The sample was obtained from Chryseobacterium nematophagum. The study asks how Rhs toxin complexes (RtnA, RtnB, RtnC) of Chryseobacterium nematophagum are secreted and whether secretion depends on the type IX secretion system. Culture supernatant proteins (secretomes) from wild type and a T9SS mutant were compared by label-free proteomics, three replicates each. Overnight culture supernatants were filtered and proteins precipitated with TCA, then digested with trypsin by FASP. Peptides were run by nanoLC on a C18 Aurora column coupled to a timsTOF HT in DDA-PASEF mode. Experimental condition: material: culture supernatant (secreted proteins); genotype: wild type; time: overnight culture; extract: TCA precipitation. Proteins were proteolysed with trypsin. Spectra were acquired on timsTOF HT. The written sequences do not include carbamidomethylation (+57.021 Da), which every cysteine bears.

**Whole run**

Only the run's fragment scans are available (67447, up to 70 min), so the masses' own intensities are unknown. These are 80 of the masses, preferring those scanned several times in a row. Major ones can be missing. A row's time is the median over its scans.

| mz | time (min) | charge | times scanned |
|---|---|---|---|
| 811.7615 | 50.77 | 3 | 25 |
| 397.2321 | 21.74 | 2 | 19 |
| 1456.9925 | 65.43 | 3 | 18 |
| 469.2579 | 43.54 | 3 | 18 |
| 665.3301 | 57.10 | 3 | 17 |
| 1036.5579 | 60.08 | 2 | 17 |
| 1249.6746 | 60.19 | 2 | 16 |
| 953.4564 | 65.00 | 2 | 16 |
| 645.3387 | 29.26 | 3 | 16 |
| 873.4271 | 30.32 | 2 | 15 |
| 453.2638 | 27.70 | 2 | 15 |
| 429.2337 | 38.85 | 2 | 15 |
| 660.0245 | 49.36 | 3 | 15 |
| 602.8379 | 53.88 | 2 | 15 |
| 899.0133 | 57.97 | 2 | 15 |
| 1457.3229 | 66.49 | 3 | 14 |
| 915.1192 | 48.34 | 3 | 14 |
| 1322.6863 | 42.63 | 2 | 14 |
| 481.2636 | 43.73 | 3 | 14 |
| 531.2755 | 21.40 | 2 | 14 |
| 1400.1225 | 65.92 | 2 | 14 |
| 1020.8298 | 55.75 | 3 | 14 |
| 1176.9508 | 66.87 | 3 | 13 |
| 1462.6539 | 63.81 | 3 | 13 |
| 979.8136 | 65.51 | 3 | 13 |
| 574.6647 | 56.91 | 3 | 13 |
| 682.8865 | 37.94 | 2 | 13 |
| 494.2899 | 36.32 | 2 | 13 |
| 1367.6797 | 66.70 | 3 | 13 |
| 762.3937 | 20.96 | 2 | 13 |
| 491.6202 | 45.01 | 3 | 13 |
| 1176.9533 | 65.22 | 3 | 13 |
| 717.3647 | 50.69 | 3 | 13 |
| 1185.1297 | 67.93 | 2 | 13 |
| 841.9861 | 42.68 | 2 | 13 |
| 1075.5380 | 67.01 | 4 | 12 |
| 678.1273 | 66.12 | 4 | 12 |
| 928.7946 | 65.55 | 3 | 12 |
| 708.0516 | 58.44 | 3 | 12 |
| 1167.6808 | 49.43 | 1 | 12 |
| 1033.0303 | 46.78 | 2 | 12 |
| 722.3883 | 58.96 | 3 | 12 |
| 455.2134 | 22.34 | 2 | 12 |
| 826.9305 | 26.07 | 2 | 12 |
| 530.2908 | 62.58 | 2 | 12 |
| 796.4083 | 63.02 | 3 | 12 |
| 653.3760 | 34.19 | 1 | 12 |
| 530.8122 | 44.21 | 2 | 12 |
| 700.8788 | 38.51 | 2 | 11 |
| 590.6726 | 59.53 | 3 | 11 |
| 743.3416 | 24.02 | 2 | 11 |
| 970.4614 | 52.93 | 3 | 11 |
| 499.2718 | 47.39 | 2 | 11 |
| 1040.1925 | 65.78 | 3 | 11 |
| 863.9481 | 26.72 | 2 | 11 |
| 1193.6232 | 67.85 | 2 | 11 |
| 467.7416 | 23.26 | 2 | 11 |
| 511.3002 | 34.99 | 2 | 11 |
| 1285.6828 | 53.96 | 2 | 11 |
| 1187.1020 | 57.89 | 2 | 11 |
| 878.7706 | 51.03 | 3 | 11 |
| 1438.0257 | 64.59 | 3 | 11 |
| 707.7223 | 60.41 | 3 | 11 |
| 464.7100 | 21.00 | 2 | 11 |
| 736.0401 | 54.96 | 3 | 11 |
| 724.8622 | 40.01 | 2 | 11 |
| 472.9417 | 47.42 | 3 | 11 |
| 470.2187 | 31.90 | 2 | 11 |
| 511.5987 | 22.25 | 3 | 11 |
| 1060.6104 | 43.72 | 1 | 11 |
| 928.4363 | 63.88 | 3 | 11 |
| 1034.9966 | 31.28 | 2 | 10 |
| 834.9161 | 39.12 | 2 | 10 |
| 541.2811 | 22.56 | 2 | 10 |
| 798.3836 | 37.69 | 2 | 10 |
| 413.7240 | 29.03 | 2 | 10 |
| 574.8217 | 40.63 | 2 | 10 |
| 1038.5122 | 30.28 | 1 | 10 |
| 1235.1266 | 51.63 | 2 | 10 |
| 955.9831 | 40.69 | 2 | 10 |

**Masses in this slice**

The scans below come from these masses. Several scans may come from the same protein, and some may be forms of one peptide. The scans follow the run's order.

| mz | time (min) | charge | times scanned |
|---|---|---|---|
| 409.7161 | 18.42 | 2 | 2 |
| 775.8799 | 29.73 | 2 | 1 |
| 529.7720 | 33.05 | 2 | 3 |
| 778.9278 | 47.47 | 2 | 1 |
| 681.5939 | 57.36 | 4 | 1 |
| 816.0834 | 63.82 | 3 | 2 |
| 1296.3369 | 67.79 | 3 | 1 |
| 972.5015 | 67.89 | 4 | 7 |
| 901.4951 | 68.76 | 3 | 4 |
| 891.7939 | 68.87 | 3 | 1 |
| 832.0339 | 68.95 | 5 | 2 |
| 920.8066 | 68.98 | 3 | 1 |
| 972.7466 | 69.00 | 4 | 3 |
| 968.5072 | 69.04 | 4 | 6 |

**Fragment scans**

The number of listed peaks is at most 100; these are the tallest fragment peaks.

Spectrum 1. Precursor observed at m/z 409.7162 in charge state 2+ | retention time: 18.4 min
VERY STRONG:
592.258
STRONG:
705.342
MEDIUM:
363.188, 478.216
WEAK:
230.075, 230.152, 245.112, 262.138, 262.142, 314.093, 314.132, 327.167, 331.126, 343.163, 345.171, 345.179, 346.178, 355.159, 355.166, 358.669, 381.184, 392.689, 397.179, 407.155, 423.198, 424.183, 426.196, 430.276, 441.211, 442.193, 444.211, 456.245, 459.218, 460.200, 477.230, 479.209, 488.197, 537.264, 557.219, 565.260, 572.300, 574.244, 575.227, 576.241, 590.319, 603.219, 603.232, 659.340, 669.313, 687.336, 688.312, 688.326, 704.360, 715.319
What each peak is:
m/z 262.138: y2 +KD
m/z 363.188: y3 +T
m/z 478.216: y4 +D
m/z 592.258: y5 +N
m/z 705.342: y6 +I
m/z 456.245: b4
m/z 245.112: y2-NH3
m/z 345.179: y3-H2O
m/z 460.200: y4-H2O
m/z 574.244: y5-H2O
m/z 575.227: y5-NH3
m/z 687.336: y6-H2O
m/z 688.312: y6-NH3
m/z 230.075: int(ND)
m/z 230.152: int(TK)
m/z 331.126: int(NDT)
m/z 343.163: int(IND)
m/z 444.211: int(INDT)
m/z 459.218: int(NDTK)
Call: LINDTKD [very strong]

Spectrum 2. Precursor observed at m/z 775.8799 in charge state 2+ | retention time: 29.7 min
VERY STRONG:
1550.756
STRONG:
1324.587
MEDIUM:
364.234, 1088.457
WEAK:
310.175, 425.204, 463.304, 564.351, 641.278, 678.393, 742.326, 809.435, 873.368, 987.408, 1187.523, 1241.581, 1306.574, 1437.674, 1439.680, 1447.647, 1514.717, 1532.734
What each peak is:
m/z 310.175: y2 +YK
m/z 425.204: y3 +D
m/z 641.278: y5 +SE
m/z 742.326: y6 +T
m/z 873.368: y7 +M
m/z 987.408: y8 +N
m/z 1088.457: y9 +T
m/z 1187.523: y10 +V
m/z 1324.587: y11 +H
m/z 1437.674: y12 +L
m/z 364.234: b3 +ILH
m/z 463.304: b4 +V
m/z 564.351: b5 +T
m/z 678.393: b6 +N
m/z 809.435: b7 +M
m/z 1241.581: b11
m/z 1306.574: y11-H2O
m/z 1550.756: precursor
Call: ILHVTNMTSEDYK [very strong]

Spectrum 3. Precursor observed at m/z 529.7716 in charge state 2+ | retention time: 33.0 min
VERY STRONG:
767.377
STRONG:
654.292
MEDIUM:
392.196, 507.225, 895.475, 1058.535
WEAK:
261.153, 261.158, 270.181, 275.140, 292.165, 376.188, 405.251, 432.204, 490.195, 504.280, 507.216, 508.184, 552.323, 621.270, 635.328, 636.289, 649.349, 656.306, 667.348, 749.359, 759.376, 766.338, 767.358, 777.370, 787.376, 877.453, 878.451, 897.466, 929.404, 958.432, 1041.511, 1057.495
What each peak is:
m/z 261.158: y3 +GGK
m/z 392.196: y4 +M
m/z 507.225: y5 +D
m/z 654.292: y6 +F
m/z 767.377: y7 +I
m/z 895.475: y8 +K
m/z 292.165: b2 +YK
m/z 405.251: b3 +I
m/z 552.323: b4 +F
m/z 667.348: b5 +D
m/z 490.195: y5-NH3
m/z 636.289: y6-H2O
m/z 749.359: y7-H2O
m/z 877.453: y8-H2O
m/z 878.451: y8-NH3
m/z 275.140: b2-NH3
m/z 1058.535: precursor
m/z 376.188: int(IFD)
m/z 504.280: int(KIFD)
Call: YKIFDMGGK [very strong]

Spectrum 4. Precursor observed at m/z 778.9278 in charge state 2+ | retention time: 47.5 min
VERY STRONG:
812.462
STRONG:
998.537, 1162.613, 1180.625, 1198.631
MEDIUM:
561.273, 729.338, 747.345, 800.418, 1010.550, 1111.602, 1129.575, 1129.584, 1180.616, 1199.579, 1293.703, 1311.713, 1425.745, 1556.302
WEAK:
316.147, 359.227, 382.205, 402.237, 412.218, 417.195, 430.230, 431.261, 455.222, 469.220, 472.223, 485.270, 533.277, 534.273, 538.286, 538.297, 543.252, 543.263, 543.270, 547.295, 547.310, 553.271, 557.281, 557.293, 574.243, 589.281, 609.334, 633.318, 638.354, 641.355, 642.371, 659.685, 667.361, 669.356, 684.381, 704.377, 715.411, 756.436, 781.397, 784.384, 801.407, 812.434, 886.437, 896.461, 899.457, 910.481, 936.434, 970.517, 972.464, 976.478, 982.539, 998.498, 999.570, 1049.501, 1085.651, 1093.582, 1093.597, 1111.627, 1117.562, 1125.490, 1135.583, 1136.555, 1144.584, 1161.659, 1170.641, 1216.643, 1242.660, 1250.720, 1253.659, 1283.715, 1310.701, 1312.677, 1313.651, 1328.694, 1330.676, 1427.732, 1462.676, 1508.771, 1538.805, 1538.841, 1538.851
What each peak is:
m/z 359.227: y3 +INL
m/z 547.310: y5 +TS
m/z 1216.643: y11
m/z 1330.676: y12 +N
m/z 557.293: b5
m/z 800.418: b7 +KD
m/z 1010.550: b9 +PI
m/z 1111.602: b10 +T
m/z 1198.631: b11 +S
m/z 1311.713: b12 +I
m/z 1425.745: b13 +N
m/z 642.371: y6-H2O
m/z 982.539: y9-H2O
m/z 1312.677: y12-H2O
m/z 1313.651: y12-NH3
m/z 1093.582: b10-H2O
m/z 547.295: b10-H2O²⁺
m/z 1180.616: b11-H2O
m/z 1293.703: b12-H2O
m/z 704.377: b13-H2O²⁺
m/z 1170.641: a11
m/z 1283.715: a12
Call: LINDTKDPITSINL [very strong]

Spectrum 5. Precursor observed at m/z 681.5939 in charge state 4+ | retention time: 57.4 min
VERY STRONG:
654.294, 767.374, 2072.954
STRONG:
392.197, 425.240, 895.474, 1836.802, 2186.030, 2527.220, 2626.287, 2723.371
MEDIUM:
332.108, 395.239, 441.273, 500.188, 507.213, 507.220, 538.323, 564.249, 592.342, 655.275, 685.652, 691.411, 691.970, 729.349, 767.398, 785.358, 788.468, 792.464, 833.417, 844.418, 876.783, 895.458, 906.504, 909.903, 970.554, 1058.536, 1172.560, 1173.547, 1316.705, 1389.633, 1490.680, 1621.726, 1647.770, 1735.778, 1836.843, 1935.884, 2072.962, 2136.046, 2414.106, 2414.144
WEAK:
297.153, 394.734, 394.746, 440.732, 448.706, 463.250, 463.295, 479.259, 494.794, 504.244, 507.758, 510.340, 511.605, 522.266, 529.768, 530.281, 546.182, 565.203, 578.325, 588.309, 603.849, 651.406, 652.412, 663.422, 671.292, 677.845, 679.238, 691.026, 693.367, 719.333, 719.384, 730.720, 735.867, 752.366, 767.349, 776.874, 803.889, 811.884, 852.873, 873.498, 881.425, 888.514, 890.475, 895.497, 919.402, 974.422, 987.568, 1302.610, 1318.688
Compared with scan 3, the neutral mass is about 1664.82 Da heavier. Recurring here: that scan's y4, y5, y6, y7 and y8.
What each peak is:
m/z 392.197: y4
m/z 507.220: y5 +D
m/z 654.294: y6 +F
m/z 767.374: y7 +I
m/z 895.474: y8 +K
m/z 1058.536: y9 +Y
m/z 529.768: y9²⁺
m/z 1173.547: y10 +D
m/z 1302.610: y11 +E
m/z 1389.633: y12 +S
m/z 1490.680: y13 +T
m/z 1621.726: y14 +M
m/z 1735.778: y15 +N
m/z 1836.802: y16 +T
m/z 1935.884: y17 +V
m/z 2072.954: y18 +H
m/z 2186.030: y19 +L
m/z 729.349: y19³⁺
m/z 2414.144: y21 +DI
m/z 2527.220: y22 +I
m/z 2626.287: y23 +V
m/z 425.240: b4
m/z 538.323: b5 +I
m/z 651.406: b6 +L
m/z 788.468: b7 +H
m/z 394.734: b7²⁺
m/z 494.794: b9²⁺ +VT
m/z 833.417: b15²⁺
m/z 909.903: y16-H2O²⁺
m/z 970.554: b9-H2O
m/z 1316.705: b12-H2O
m/z 332.108: int(SED)
m/z 441.273: int(VIDI)
m/z 479.259: int(DILH)
Call: PVIDILHVTNMTSEDYKIFDMGGK [very strong]

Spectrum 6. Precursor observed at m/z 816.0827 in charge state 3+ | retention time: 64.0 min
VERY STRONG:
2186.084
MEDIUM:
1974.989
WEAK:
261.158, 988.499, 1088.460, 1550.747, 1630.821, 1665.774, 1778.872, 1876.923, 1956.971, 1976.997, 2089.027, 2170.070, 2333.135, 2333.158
What each peak is:
m/z 1088.460: y9
m/z 1550.747: y13
m/z 1665.774: y14 +D
m/z 1778.872: y15 +I
m/z 1974.989: y17 +PV
m/z 2089.027: y18 +N
m/z 2186.084: y19 +P
m/z 2333.158: y20 +F
m/z 261.158: b2 +LF
m/z 1956.971: y17-H2O
Call: LFPNPVIDILHVTNMTSEDYK [strong]

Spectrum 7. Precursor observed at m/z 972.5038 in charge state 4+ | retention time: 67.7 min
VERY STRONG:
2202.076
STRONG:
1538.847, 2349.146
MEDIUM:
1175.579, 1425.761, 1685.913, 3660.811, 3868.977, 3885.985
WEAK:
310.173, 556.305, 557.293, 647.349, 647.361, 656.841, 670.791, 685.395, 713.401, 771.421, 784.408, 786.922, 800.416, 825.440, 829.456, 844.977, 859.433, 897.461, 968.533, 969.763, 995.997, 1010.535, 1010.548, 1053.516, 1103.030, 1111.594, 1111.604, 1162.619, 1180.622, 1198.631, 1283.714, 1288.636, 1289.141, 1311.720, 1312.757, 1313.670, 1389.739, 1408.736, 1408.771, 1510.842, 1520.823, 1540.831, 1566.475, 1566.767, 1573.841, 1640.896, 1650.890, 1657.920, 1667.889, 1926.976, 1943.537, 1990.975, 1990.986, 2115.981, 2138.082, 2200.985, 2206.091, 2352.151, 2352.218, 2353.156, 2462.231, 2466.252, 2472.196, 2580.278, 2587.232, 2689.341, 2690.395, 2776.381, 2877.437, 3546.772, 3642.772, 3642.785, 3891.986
Compared with scan 4, this peptide measures about 2330.15 Da heavier. The peaks in common include that scan's b5, b7, b9, b10, b11, b12 and b13. Moved by the same mass: scan 4's y3 to 2689.341 (y23 here), y5 to 2877.437 (y25 here), y11 to 3546.772 (y31 here), y12 to 3660.811 (y32 here).
What each peak is:
m/z 310.173: y2 +YK
m/z 670.791: y11²⁺
m/z 1566.767: y13 +IL
m/z 1990.975: y17
m/z 995.997: y17²⁺
m/z 2202.076: y19 +PN
m/z 2349.146: y20 +F
m/z 2462.231: y21 +L
m/z 1288.636: y22²⁺ +N
m/z 859.433: y22³⁺
m/z 2689.341: y23 +I
m/z 2776.381: y24 +S
m/z 2877.437: y25 +T
m/z 3546.772: y31
m/z 3660.811: y32 +N
m/z 557.293: b5
m/z 685.395: b6 +K
m/z 800.416: b7 +D
m/z 897.461: b8 +P
m/z 1010.548: b9 +I
m/z 1111.604: b10 +T
m/z 556.305: b10²⁺
m/z 1198.631: b11 +S
m/z 1311.720: b12 +I
m/z 1425.761: b13 +N
m/z 1538.847: b14 +L
m/z 1685.913: b15 +F
m/z 1926.976: y17-CH4SO
m/z 2138.082: y19-CH4SO
m/z 3642.785: y32-H2O
m/z 1180.622: b11-H2O
m/z 647.361: b12-H2O²⁺
m/z 1408.736: b13-NH3
m/z 1520.823: b14-H2O
m/z 1667.889: b15-H2O
m/z 1283.714: a12
m/z 1510.842: a14
m/z 1657.920: a15
m/z 1289.141: y22²⁺ iso1
Call: LINDTKDPITSINLFPNPVIDILHVTNM(+15.99)TSEDYK [very strong]

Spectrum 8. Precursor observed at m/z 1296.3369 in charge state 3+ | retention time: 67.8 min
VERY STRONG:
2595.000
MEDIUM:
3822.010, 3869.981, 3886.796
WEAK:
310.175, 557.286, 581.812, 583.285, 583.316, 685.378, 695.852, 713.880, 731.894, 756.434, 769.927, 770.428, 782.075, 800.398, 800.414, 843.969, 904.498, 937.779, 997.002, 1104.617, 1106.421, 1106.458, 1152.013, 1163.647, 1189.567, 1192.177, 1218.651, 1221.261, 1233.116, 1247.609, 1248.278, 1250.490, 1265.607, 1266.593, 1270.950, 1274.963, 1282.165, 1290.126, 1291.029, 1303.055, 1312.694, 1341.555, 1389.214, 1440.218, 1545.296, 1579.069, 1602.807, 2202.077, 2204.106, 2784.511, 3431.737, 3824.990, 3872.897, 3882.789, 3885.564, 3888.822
Same neutral mass as scan 7, at another charge and at about the same time. Shared peaks include scan 7's b5, b6, b7, y2 and y19.
What each peak is:
m/z 310.175: y2 +YK
m/z 2202.077: y19
m/z 3431.737: y30
m/z 557.286: b5
m/z 685.378: b6 +K
m/z 800.414: b7 +D
m/z 769.927: b14²⁺
Call: LINDTKDPITSINLFPNPVIDILHVTNM(+15.99)TSEDYK [weak]

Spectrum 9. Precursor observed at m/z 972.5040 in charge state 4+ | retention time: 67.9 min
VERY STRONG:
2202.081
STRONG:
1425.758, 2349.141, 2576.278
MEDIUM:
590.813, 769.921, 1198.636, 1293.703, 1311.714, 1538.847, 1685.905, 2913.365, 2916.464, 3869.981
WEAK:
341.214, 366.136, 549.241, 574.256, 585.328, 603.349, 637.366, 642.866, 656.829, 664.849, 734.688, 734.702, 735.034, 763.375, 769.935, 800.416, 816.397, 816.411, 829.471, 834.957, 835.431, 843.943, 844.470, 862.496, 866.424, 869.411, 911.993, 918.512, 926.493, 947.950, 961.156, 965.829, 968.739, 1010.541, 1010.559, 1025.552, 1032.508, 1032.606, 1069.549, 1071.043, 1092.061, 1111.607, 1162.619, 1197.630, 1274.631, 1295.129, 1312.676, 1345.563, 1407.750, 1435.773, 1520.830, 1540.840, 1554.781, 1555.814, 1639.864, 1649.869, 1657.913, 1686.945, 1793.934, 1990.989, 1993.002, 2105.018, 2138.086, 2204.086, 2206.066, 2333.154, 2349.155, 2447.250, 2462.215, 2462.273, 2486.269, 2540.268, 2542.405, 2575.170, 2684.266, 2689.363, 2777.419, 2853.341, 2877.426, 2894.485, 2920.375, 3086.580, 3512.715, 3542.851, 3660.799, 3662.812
Same precursor as scan 7 and at about the same time. The peaks in common include scan 7's b15, y17, y19, y20, y21, y23, y25 and y32.
What each peak is:
m/z 1990.989: y17
m/z 2105.018: y18 +N
m/z 2202.081: y19 +P
m/z 734.702: y19³⁺
m/z 2349.141: y20 +F
m/z 2462.215: y21 +L
m/z 2576.278: y22 +N
m/z 2689.363: y23 +I
m/z 2877.426: y25 +TS
m/z 3660.799: y32
m/z 341.214: b3 +LIN
m/z 800.416: b7
m/z 1010.559: b9 +PI
m/z 1111.607: b10 +T
m/z 1198.636: b11 +S
m/z 1311.714: b12 +I
m/z 1425.758: b13 +N
m/z 1538.847: b14 +L
m/z 769.921: b14²⁺
m/z 1685.905: b15 +F
m/z 2138.086: y19-CH4SO
m/z 590.813: b11-H2O²⁺
m/z 1293.703: b12-H2O
m/z 1407.750: b13-H2O
m/z 1520.830: b14-H2O
m/z 834.957: b15-NH3²⁺
m/z 1657.913: a15
m/z 735.034: y19³⁺ iso1
Call: LINDTKDPITSINLFPNPVIDILHVTNM(+15.99)TSEDYK [strong]

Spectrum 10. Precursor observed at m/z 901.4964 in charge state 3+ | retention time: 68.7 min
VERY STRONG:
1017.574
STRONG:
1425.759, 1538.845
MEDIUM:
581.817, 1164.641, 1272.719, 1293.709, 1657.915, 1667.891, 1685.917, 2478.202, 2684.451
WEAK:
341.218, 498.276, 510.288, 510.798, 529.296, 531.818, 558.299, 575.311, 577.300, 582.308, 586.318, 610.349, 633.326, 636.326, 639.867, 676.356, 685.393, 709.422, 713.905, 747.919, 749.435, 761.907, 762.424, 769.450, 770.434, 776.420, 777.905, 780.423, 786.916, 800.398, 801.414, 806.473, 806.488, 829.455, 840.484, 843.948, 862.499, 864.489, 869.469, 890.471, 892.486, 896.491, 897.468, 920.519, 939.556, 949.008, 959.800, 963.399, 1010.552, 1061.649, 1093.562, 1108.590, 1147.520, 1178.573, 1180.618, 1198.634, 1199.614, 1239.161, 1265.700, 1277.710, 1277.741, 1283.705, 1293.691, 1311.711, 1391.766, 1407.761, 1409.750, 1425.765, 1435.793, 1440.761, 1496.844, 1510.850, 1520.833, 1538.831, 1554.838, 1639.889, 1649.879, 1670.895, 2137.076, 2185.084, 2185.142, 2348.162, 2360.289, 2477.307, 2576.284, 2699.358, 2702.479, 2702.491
Compared with scan 4, the neutral mass is about 1145.63 Da heavier. The peaks in common include that scan's b9, b11, b12 and b13.
What each peak is:
m/z 610.349: y5
m/z 709.422: y6 +V
m/z 806.473: y7 +P
m/z 920.519: y8 +N
m/z 1017.574: y9 +P
m/z 1164.641: y10 +F
m/z 1277.710: y11 +L
m/z 1391.766: y12 +N
m/z 341.218: b3 +LIN
m/z 685.393: b6 +DTK
m/z 897.468: b8 +DP
m/z 1010.552: b9 +I
m/z 1198.634: b11 +TS
m/z 1311.711: b12 +I
m/z 1425.759: b13 +N
m/z 1538.845: b14 +L
m/z 1685.917: b15 +F
m/z 949.008: b17²⁺ +PN
m/z 1180.618: b11-H2O
m/z 1293.709: b12-H2O
m/z 1407.761: b13-H2O
m/z 1520.833: b14-H2O
m/z 1667.891: b15-H2O
m/z 1265.700: b23-NH3²⁺
m/z 869.469: a8
m/z 1510.850: a14
m/z 1657.915: a15
m/z 2702.479: precursor
Call: LINDTKDPITSINLFPNPVIDILH [very strong]

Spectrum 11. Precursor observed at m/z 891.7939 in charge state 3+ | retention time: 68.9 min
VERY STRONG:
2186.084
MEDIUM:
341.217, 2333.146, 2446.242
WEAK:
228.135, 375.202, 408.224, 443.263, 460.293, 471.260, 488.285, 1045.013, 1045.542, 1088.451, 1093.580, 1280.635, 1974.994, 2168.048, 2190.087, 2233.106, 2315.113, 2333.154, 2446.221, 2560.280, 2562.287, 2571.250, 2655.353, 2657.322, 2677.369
Against scan 6, the neutral mass is about 227.13 Da heavier. The peaks in common include scan 6's y9, y17, y19 and y20. Moved by the same mass: scan 6's b2 to 488.285 (b4 here).
What each peak is:
m/z 1088.451: y9
m/z 1974.994: y17
m/z 1045.013: y18²⁺ +N
m/z 2186.084: y19 +P
m/z 2333.146: y20 +F
m/z 2446.242: y21 +L
m/z 2560.280: y22 +N
m/z 1280.635: y22²⁺
m/z 228.135: b2 +IN
m/z 341.217: b3 +L
m/z 488.285: b4 +F
m/z 2168.048: y19-H2O
m/z 2315.113: y20-H2O
m/z 471.260: b4-NH3
m/z 460.293: a4
m/z 375.202: int(NLF)
m/z 408.224: int(PNPV)
Call: INLFPNPVIDILHVTNMTSEDYK [strong]

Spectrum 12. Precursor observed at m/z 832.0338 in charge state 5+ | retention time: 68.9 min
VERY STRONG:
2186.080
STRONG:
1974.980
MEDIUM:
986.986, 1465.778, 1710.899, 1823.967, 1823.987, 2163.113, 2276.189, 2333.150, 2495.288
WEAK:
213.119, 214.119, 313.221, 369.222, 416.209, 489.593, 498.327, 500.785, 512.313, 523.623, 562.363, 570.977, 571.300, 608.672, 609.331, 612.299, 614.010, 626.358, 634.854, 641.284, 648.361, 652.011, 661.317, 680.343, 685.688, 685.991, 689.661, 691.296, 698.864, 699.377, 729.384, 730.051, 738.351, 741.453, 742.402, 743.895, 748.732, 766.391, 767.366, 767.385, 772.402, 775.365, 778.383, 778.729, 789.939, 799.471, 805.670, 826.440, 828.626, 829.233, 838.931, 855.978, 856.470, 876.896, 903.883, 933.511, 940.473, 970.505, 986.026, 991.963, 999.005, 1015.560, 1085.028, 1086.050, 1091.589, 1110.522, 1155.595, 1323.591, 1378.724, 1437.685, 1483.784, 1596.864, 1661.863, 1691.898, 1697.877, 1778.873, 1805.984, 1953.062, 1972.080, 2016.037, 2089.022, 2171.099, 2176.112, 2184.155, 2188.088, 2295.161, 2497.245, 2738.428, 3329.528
Against scan 11, this peptide measures about 1482.77 Da heavier. The peaks in common include that scan's y17, y19 and y20. Moved by the same mass: that scan's b2 to 1710.899 (b15 here), b3 to 1823.987 (b16 here).
What each peak is:
m/z 641.284: y5
m/z 1437.685: y12
m/z 1778.873: y15 +IDI
m/z 1974.980: y17 +PV
m/z 2089.022: y18 +N
m/z 2186.080: y19 +P
m/z 2333.150: y20 +F
m/z 778.383: y20³⁺
m/z 512.313: b4
m/z 626.358: b5 +N
m/z 648.361: b11²⁺
m/z 698.864: b12²⁺ +T
m/z 1483.784: b13 +S
m/z 742.402: b13²⁺
m/z 1596.864: b14 +I
m/z 1710.899: b15 +N
m/z 570.977: b15³⁺
m/z 1823.987: b16 +L
m/z 608.672: b16³⁺
m/z 986.026: b17²⁺ +F
m/z 1091.589: b19²⁺ +PN
m/z 767.366: y13-NH3²⁺
m/z 1085.028: y19-NH3²⁺
m/z 609.331: b5-NH3
m/z 1378.724: b12-H2O
m/z 1465.778: b13-H2O
m/z 789.939: b14-H2O²⁺
m/z 1805.984: b16-H2O
m/z 1953.062: b17-H2O
m/z 828.626: precursor-NH3⁵⁺
Call: ERLINDTKDPITSINLFPNPVIDILHVTNMTSEDYK [strong]
Likely interfering peptide: NTLFGFLESIDAYSLGKPSIYR (3+), giving b6 680.343, y18 2016.037, y19 2163.113, y20 2276.189

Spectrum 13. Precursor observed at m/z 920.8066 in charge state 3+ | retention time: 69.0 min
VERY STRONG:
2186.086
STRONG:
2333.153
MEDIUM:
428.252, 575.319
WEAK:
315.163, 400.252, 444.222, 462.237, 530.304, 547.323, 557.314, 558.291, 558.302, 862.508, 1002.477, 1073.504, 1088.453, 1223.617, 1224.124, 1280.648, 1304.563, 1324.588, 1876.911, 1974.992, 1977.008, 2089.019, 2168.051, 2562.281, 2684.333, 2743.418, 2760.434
Relative to scan 11, this peptide measures about 87.04 Da heavier. The peaks in common include that scan's y9, y17, y19, y20 and y22²⁺. Shifted by that mass: that scan's b3 to 428.252 (b4 here), b4 to 575.319 (b5 here).
What each peak is:
m/z 1088.453: y9
m/z 1324.588: y11 +HV
m/z 1974.992: y17
m/z 2089.019: y18 +N
m/z 2186.086: y19 +P
m/z 2333.153: y20 +F
m/z 1223.617: y21²⁺ +L
m/z 1280.648: y22²⁺ +N
m/z 315.163: b3 +SIN
m/z 428.252: b4 +L
m/z 575.319: b5 +F
m/z 2168.051: y19-H2O
m/z 557.314: b5-H2O
m/z 558.291: b5-NH3
m/z 547.323: a5
m/z 1224.124: y21²⁺ iso1
Call: SINLFPNPVIDILHVTNMTSEDYK [strong]

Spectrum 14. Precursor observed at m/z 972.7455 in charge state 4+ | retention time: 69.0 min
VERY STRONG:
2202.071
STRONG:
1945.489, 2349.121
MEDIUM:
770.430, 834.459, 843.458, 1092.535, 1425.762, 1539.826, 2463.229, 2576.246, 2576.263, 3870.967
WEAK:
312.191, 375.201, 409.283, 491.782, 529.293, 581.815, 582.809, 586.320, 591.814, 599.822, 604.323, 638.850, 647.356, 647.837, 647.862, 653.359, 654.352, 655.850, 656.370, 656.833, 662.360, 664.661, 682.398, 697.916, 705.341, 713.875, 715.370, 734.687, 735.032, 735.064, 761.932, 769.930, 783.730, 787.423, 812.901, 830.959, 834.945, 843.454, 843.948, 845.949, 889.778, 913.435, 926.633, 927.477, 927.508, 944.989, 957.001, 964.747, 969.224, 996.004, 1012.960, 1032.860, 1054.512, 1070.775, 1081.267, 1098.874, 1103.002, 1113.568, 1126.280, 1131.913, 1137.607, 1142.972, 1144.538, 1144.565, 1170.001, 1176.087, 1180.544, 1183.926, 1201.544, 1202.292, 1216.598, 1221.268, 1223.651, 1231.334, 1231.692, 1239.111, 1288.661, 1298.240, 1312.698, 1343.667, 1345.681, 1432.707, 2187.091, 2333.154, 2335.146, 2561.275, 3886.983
What each peak is:
m/z 996.004: y17²⁺
m/z 2202.071: y19 +PN
m/z 734.687: y19³⁺
m/z 2349.121: y20 +F
m/z 783.730: y20³⁺
m/z 2576.263: y22 +NL
m/z 1288.661: y22²⁺
m/z 1144.565: y30³⁺
m/z 1221.268: y32³⁺ +N(+0.98)D
m/z 1312.698: b12
m/z 713.875: b13²⁺ +N
m/z 1539.826: b14 +L
m/z 770.430: b14²⁺
m/z 843.948: b15²⁺ +F
m/z 1092.535: y19-H2O²⁺
m/z 647.837: b12-H2O²⁺
m/z 834.945: b15-H2O²⁺
m/z 312.191: int(PIT)
m/z 375.201: int(NLF)
Call: LIN(+0.98)DTKDPITSINLFPNPVIDILHVTNM(+15.99)TSEDYK [very weak]; LINDTKDPITSIN(+0.98)LFPNPVIDILHVTNM(+15.99)TSEDYK [very weak]
Positional isomers that this scan does not fully resolve.

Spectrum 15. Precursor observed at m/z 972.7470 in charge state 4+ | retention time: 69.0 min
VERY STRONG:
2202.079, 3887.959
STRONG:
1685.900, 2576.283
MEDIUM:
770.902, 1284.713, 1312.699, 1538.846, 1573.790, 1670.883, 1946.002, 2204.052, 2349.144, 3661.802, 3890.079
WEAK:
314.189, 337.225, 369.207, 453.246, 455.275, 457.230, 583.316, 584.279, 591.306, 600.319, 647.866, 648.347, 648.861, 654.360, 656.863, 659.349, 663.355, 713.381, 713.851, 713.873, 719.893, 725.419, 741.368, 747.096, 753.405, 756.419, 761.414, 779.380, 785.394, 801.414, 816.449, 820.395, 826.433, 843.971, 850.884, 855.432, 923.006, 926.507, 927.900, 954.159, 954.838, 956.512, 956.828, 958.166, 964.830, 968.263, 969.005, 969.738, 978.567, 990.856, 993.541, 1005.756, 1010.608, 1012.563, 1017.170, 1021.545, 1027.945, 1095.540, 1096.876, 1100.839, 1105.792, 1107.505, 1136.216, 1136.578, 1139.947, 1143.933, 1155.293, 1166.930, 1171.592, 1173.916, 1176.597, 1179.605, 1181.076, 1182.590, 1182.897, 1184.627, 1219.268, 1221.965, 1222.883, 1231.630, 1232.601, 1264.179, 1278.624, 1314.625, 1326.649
Relative to scan 9, the neutral mass is about 0.97 Da heavier. Recurring here: that scan's y19, y20 and y22. Shifted by that mass: scan 9's b12 to 1312.699, y32 to 3661.802.
What each peak is:
m/z 2202.079: y19
m/z 2349.144: y20 +F
m/z 1231.630: y21²⁺ +L
m/z 2576.283: y22 +N
m/z 3661.802: y32
m/z 457.230: b4
m/z 801.414: b7 +TKD
m/z 600.319: b11²⁺
m/z 1312.699: b12 +I
m/z 656.863: b12²⁺
m/z 713.873: b13²⁺ +N
m/z 993.541: b9-H2O
m/z 1095.540: b10-NH3
m/z 1182.590: b11-NH3
m/z 591.306: b11-H2O²⁺
m/z 648.347: b12-NH3²⁺
m/z 761.414: b14-H2O²⁺
m/z 1284.713: a12
m/z 968.263: precursor-H2O⁴⁺
m/z 3887.959: precursor
Call: LIN(+0.98)DTKDPITSINLFPNPVIDILHVTNM(+15.99)TSEDYK [weak]

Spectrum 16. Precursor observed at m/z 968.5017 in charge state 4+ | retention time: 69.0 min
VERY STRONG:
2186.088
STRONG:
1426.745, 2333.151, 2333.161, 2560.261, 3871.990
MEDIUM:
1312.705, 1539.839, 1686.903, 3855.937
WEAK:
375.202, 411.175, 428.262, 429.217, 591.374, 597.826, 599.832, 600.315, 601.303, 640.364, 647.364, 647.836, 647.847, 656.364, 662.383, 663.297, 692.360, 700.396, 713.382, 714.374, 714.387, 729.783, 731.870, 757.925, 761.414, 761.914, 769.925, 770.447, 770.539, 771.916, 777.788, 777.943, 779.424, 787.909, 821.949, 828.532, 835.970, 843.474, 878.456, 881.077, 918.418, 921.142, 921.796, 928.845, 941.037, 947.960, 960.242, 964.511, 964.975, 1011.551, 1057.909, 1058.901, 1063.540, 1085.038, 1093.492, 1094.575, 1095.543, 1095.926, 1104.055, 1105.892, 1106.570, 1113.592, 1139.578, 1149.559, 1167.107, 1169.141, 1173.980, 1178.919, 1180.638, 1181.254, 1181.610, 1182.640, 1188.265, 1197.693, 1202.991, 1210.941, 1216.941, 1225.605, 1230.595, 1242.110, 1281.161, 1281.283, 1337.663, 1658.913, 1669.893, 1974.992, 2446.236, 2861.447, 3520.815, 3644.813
Relative to scan 7, the neutral mass is about 16.01 Da lighter. Moved by the same mass: scan 7's y17 to 1974.992, y19 to 2186.088, y20 to 2333.151, y21 to 2446.236, y25 to 2861.447.
What each peak is:
m/z 1974.992: y17
m/z 2186.088: y19 +PN
m/z 2333.151: y20 +F
m/z 2446.236: y21 +L
m/z 2560.261: y22 +N
m/z 2861.447: y25 +TSI
m/z 3644.813: y32
m/z 656.364: b12²⁺
m/z 713.382: b13²⁺ +N
m/z 769.925: b14²⁺ +L
m/z 843.474: b15²⁺ +F
m/z 1085.038: y19-NH3²⁺
m/z 1094.575: b10-NH3
m/z 1180.638: b11-H2O
m/z 1181.610: b11-NH3
m/z 647.364: b12-H2O²⁺
m/z 647.847: b12-NH3²⁺
m/z 761.414: b14-NH3²⁺
m/z 375.202: int(NLF)
m/z 761.914: b14-NH3²⁺ iso1
Call: LINDTKDPITSINLFPNPVIDILHVTNMTSEDYK [weak]

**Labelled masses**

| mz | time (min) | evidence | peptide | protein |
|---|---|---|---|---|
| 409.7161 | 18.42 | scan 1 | LINDTKD | T9SS C-terminal target domain-containing protein (A0A3M7LD22) |
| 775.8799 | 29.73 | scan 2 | ILHVTNMTSEDYK | T9SS C-terminal target domain-containing protein (A0A3M7LD22) |
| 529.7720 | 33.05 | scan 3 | YKIFDMGGK | T9SS C-terminal target domain-containing protein (A0A3M7LD22) |
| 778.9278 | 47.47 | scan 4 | LINDTKDPITSINL | T9SS C-terminal target domain-containing protein (A0A3M7LD22) |
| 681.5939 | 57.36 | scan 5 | PVIDILHVTNMTSEDYKIFDMGGK | T9SS C-terminal target domain-containing protein (A0A3M7LD22) |
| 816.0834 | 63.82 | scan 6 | LFPNPVIDILHVTNMTSEDYK | T9SS C-terminal target domain-containing protein (A0A3M7LD22) |
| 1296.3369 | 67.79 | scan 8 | LINDTKDPITSINLFPNPVIDILHVTNM(+15.99)TSEDYK (uncertain) | T9SS C-terminal target domain-containing protein (A0A3M7LD22), if the peptide is right |
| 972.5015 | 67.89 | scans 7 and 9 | LINDTKDPITSINLFPNPVIDILHVTNM(+15.99)TSEDYK | T9SS C-terminal target domain-containing protein (A0A3M7LD22) |
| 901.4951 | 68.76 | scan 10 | LINDTKDPITSINLFPNPVIDILH | T9SS C-terminal target domain-containing protein (A0A3M7LD22) |
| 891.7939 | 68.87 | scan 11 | INLFPNPVIDILHVTNMTSEDYK | T9SS C-terminal target domain-containing protein (A0A3M7LD22) |
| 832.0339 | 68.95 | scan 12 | ERLINDTKDPITSINLFPNPVIDILHVTNMTSEDYK | T9SS C-terminal target domain-containing protein (A0A3M7LD22) |
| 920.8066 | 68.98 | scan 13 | SINLFPNPVIDILHVTNMTSEDYK | T9SS C-terminal target domain-containing protein (A0A3M7LD22) |
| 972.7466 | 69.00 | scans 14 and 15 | LIN(+0.98)DTKDPITSINLFPNPVIDILHVTNM(+15.99)TSEDYK (uncertain) | T9SS C-terminal target domain-containing protein (A0A3M7LD22), if the peptide is right |
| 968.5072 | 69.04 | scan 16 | LINDTKDPITSINLFPNPVIDILHVTNMTSEDYK (uncertain) | T9SS C-terminal target domain-containing protein (A0A3M7LD22), if the peptide is right |

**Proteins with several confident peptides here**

- Scans 1, 2, 3, 4, 5, 6, 7, 9, 10, 11, 12 and 13: 11 peptides of T9SS C-terminal target domain-containing protein (D1632_11050, A0A3M7LD22). These scans cover residues 897-939 of its 975 residues. Scans 8, 14, 15 and 16 may belong here too.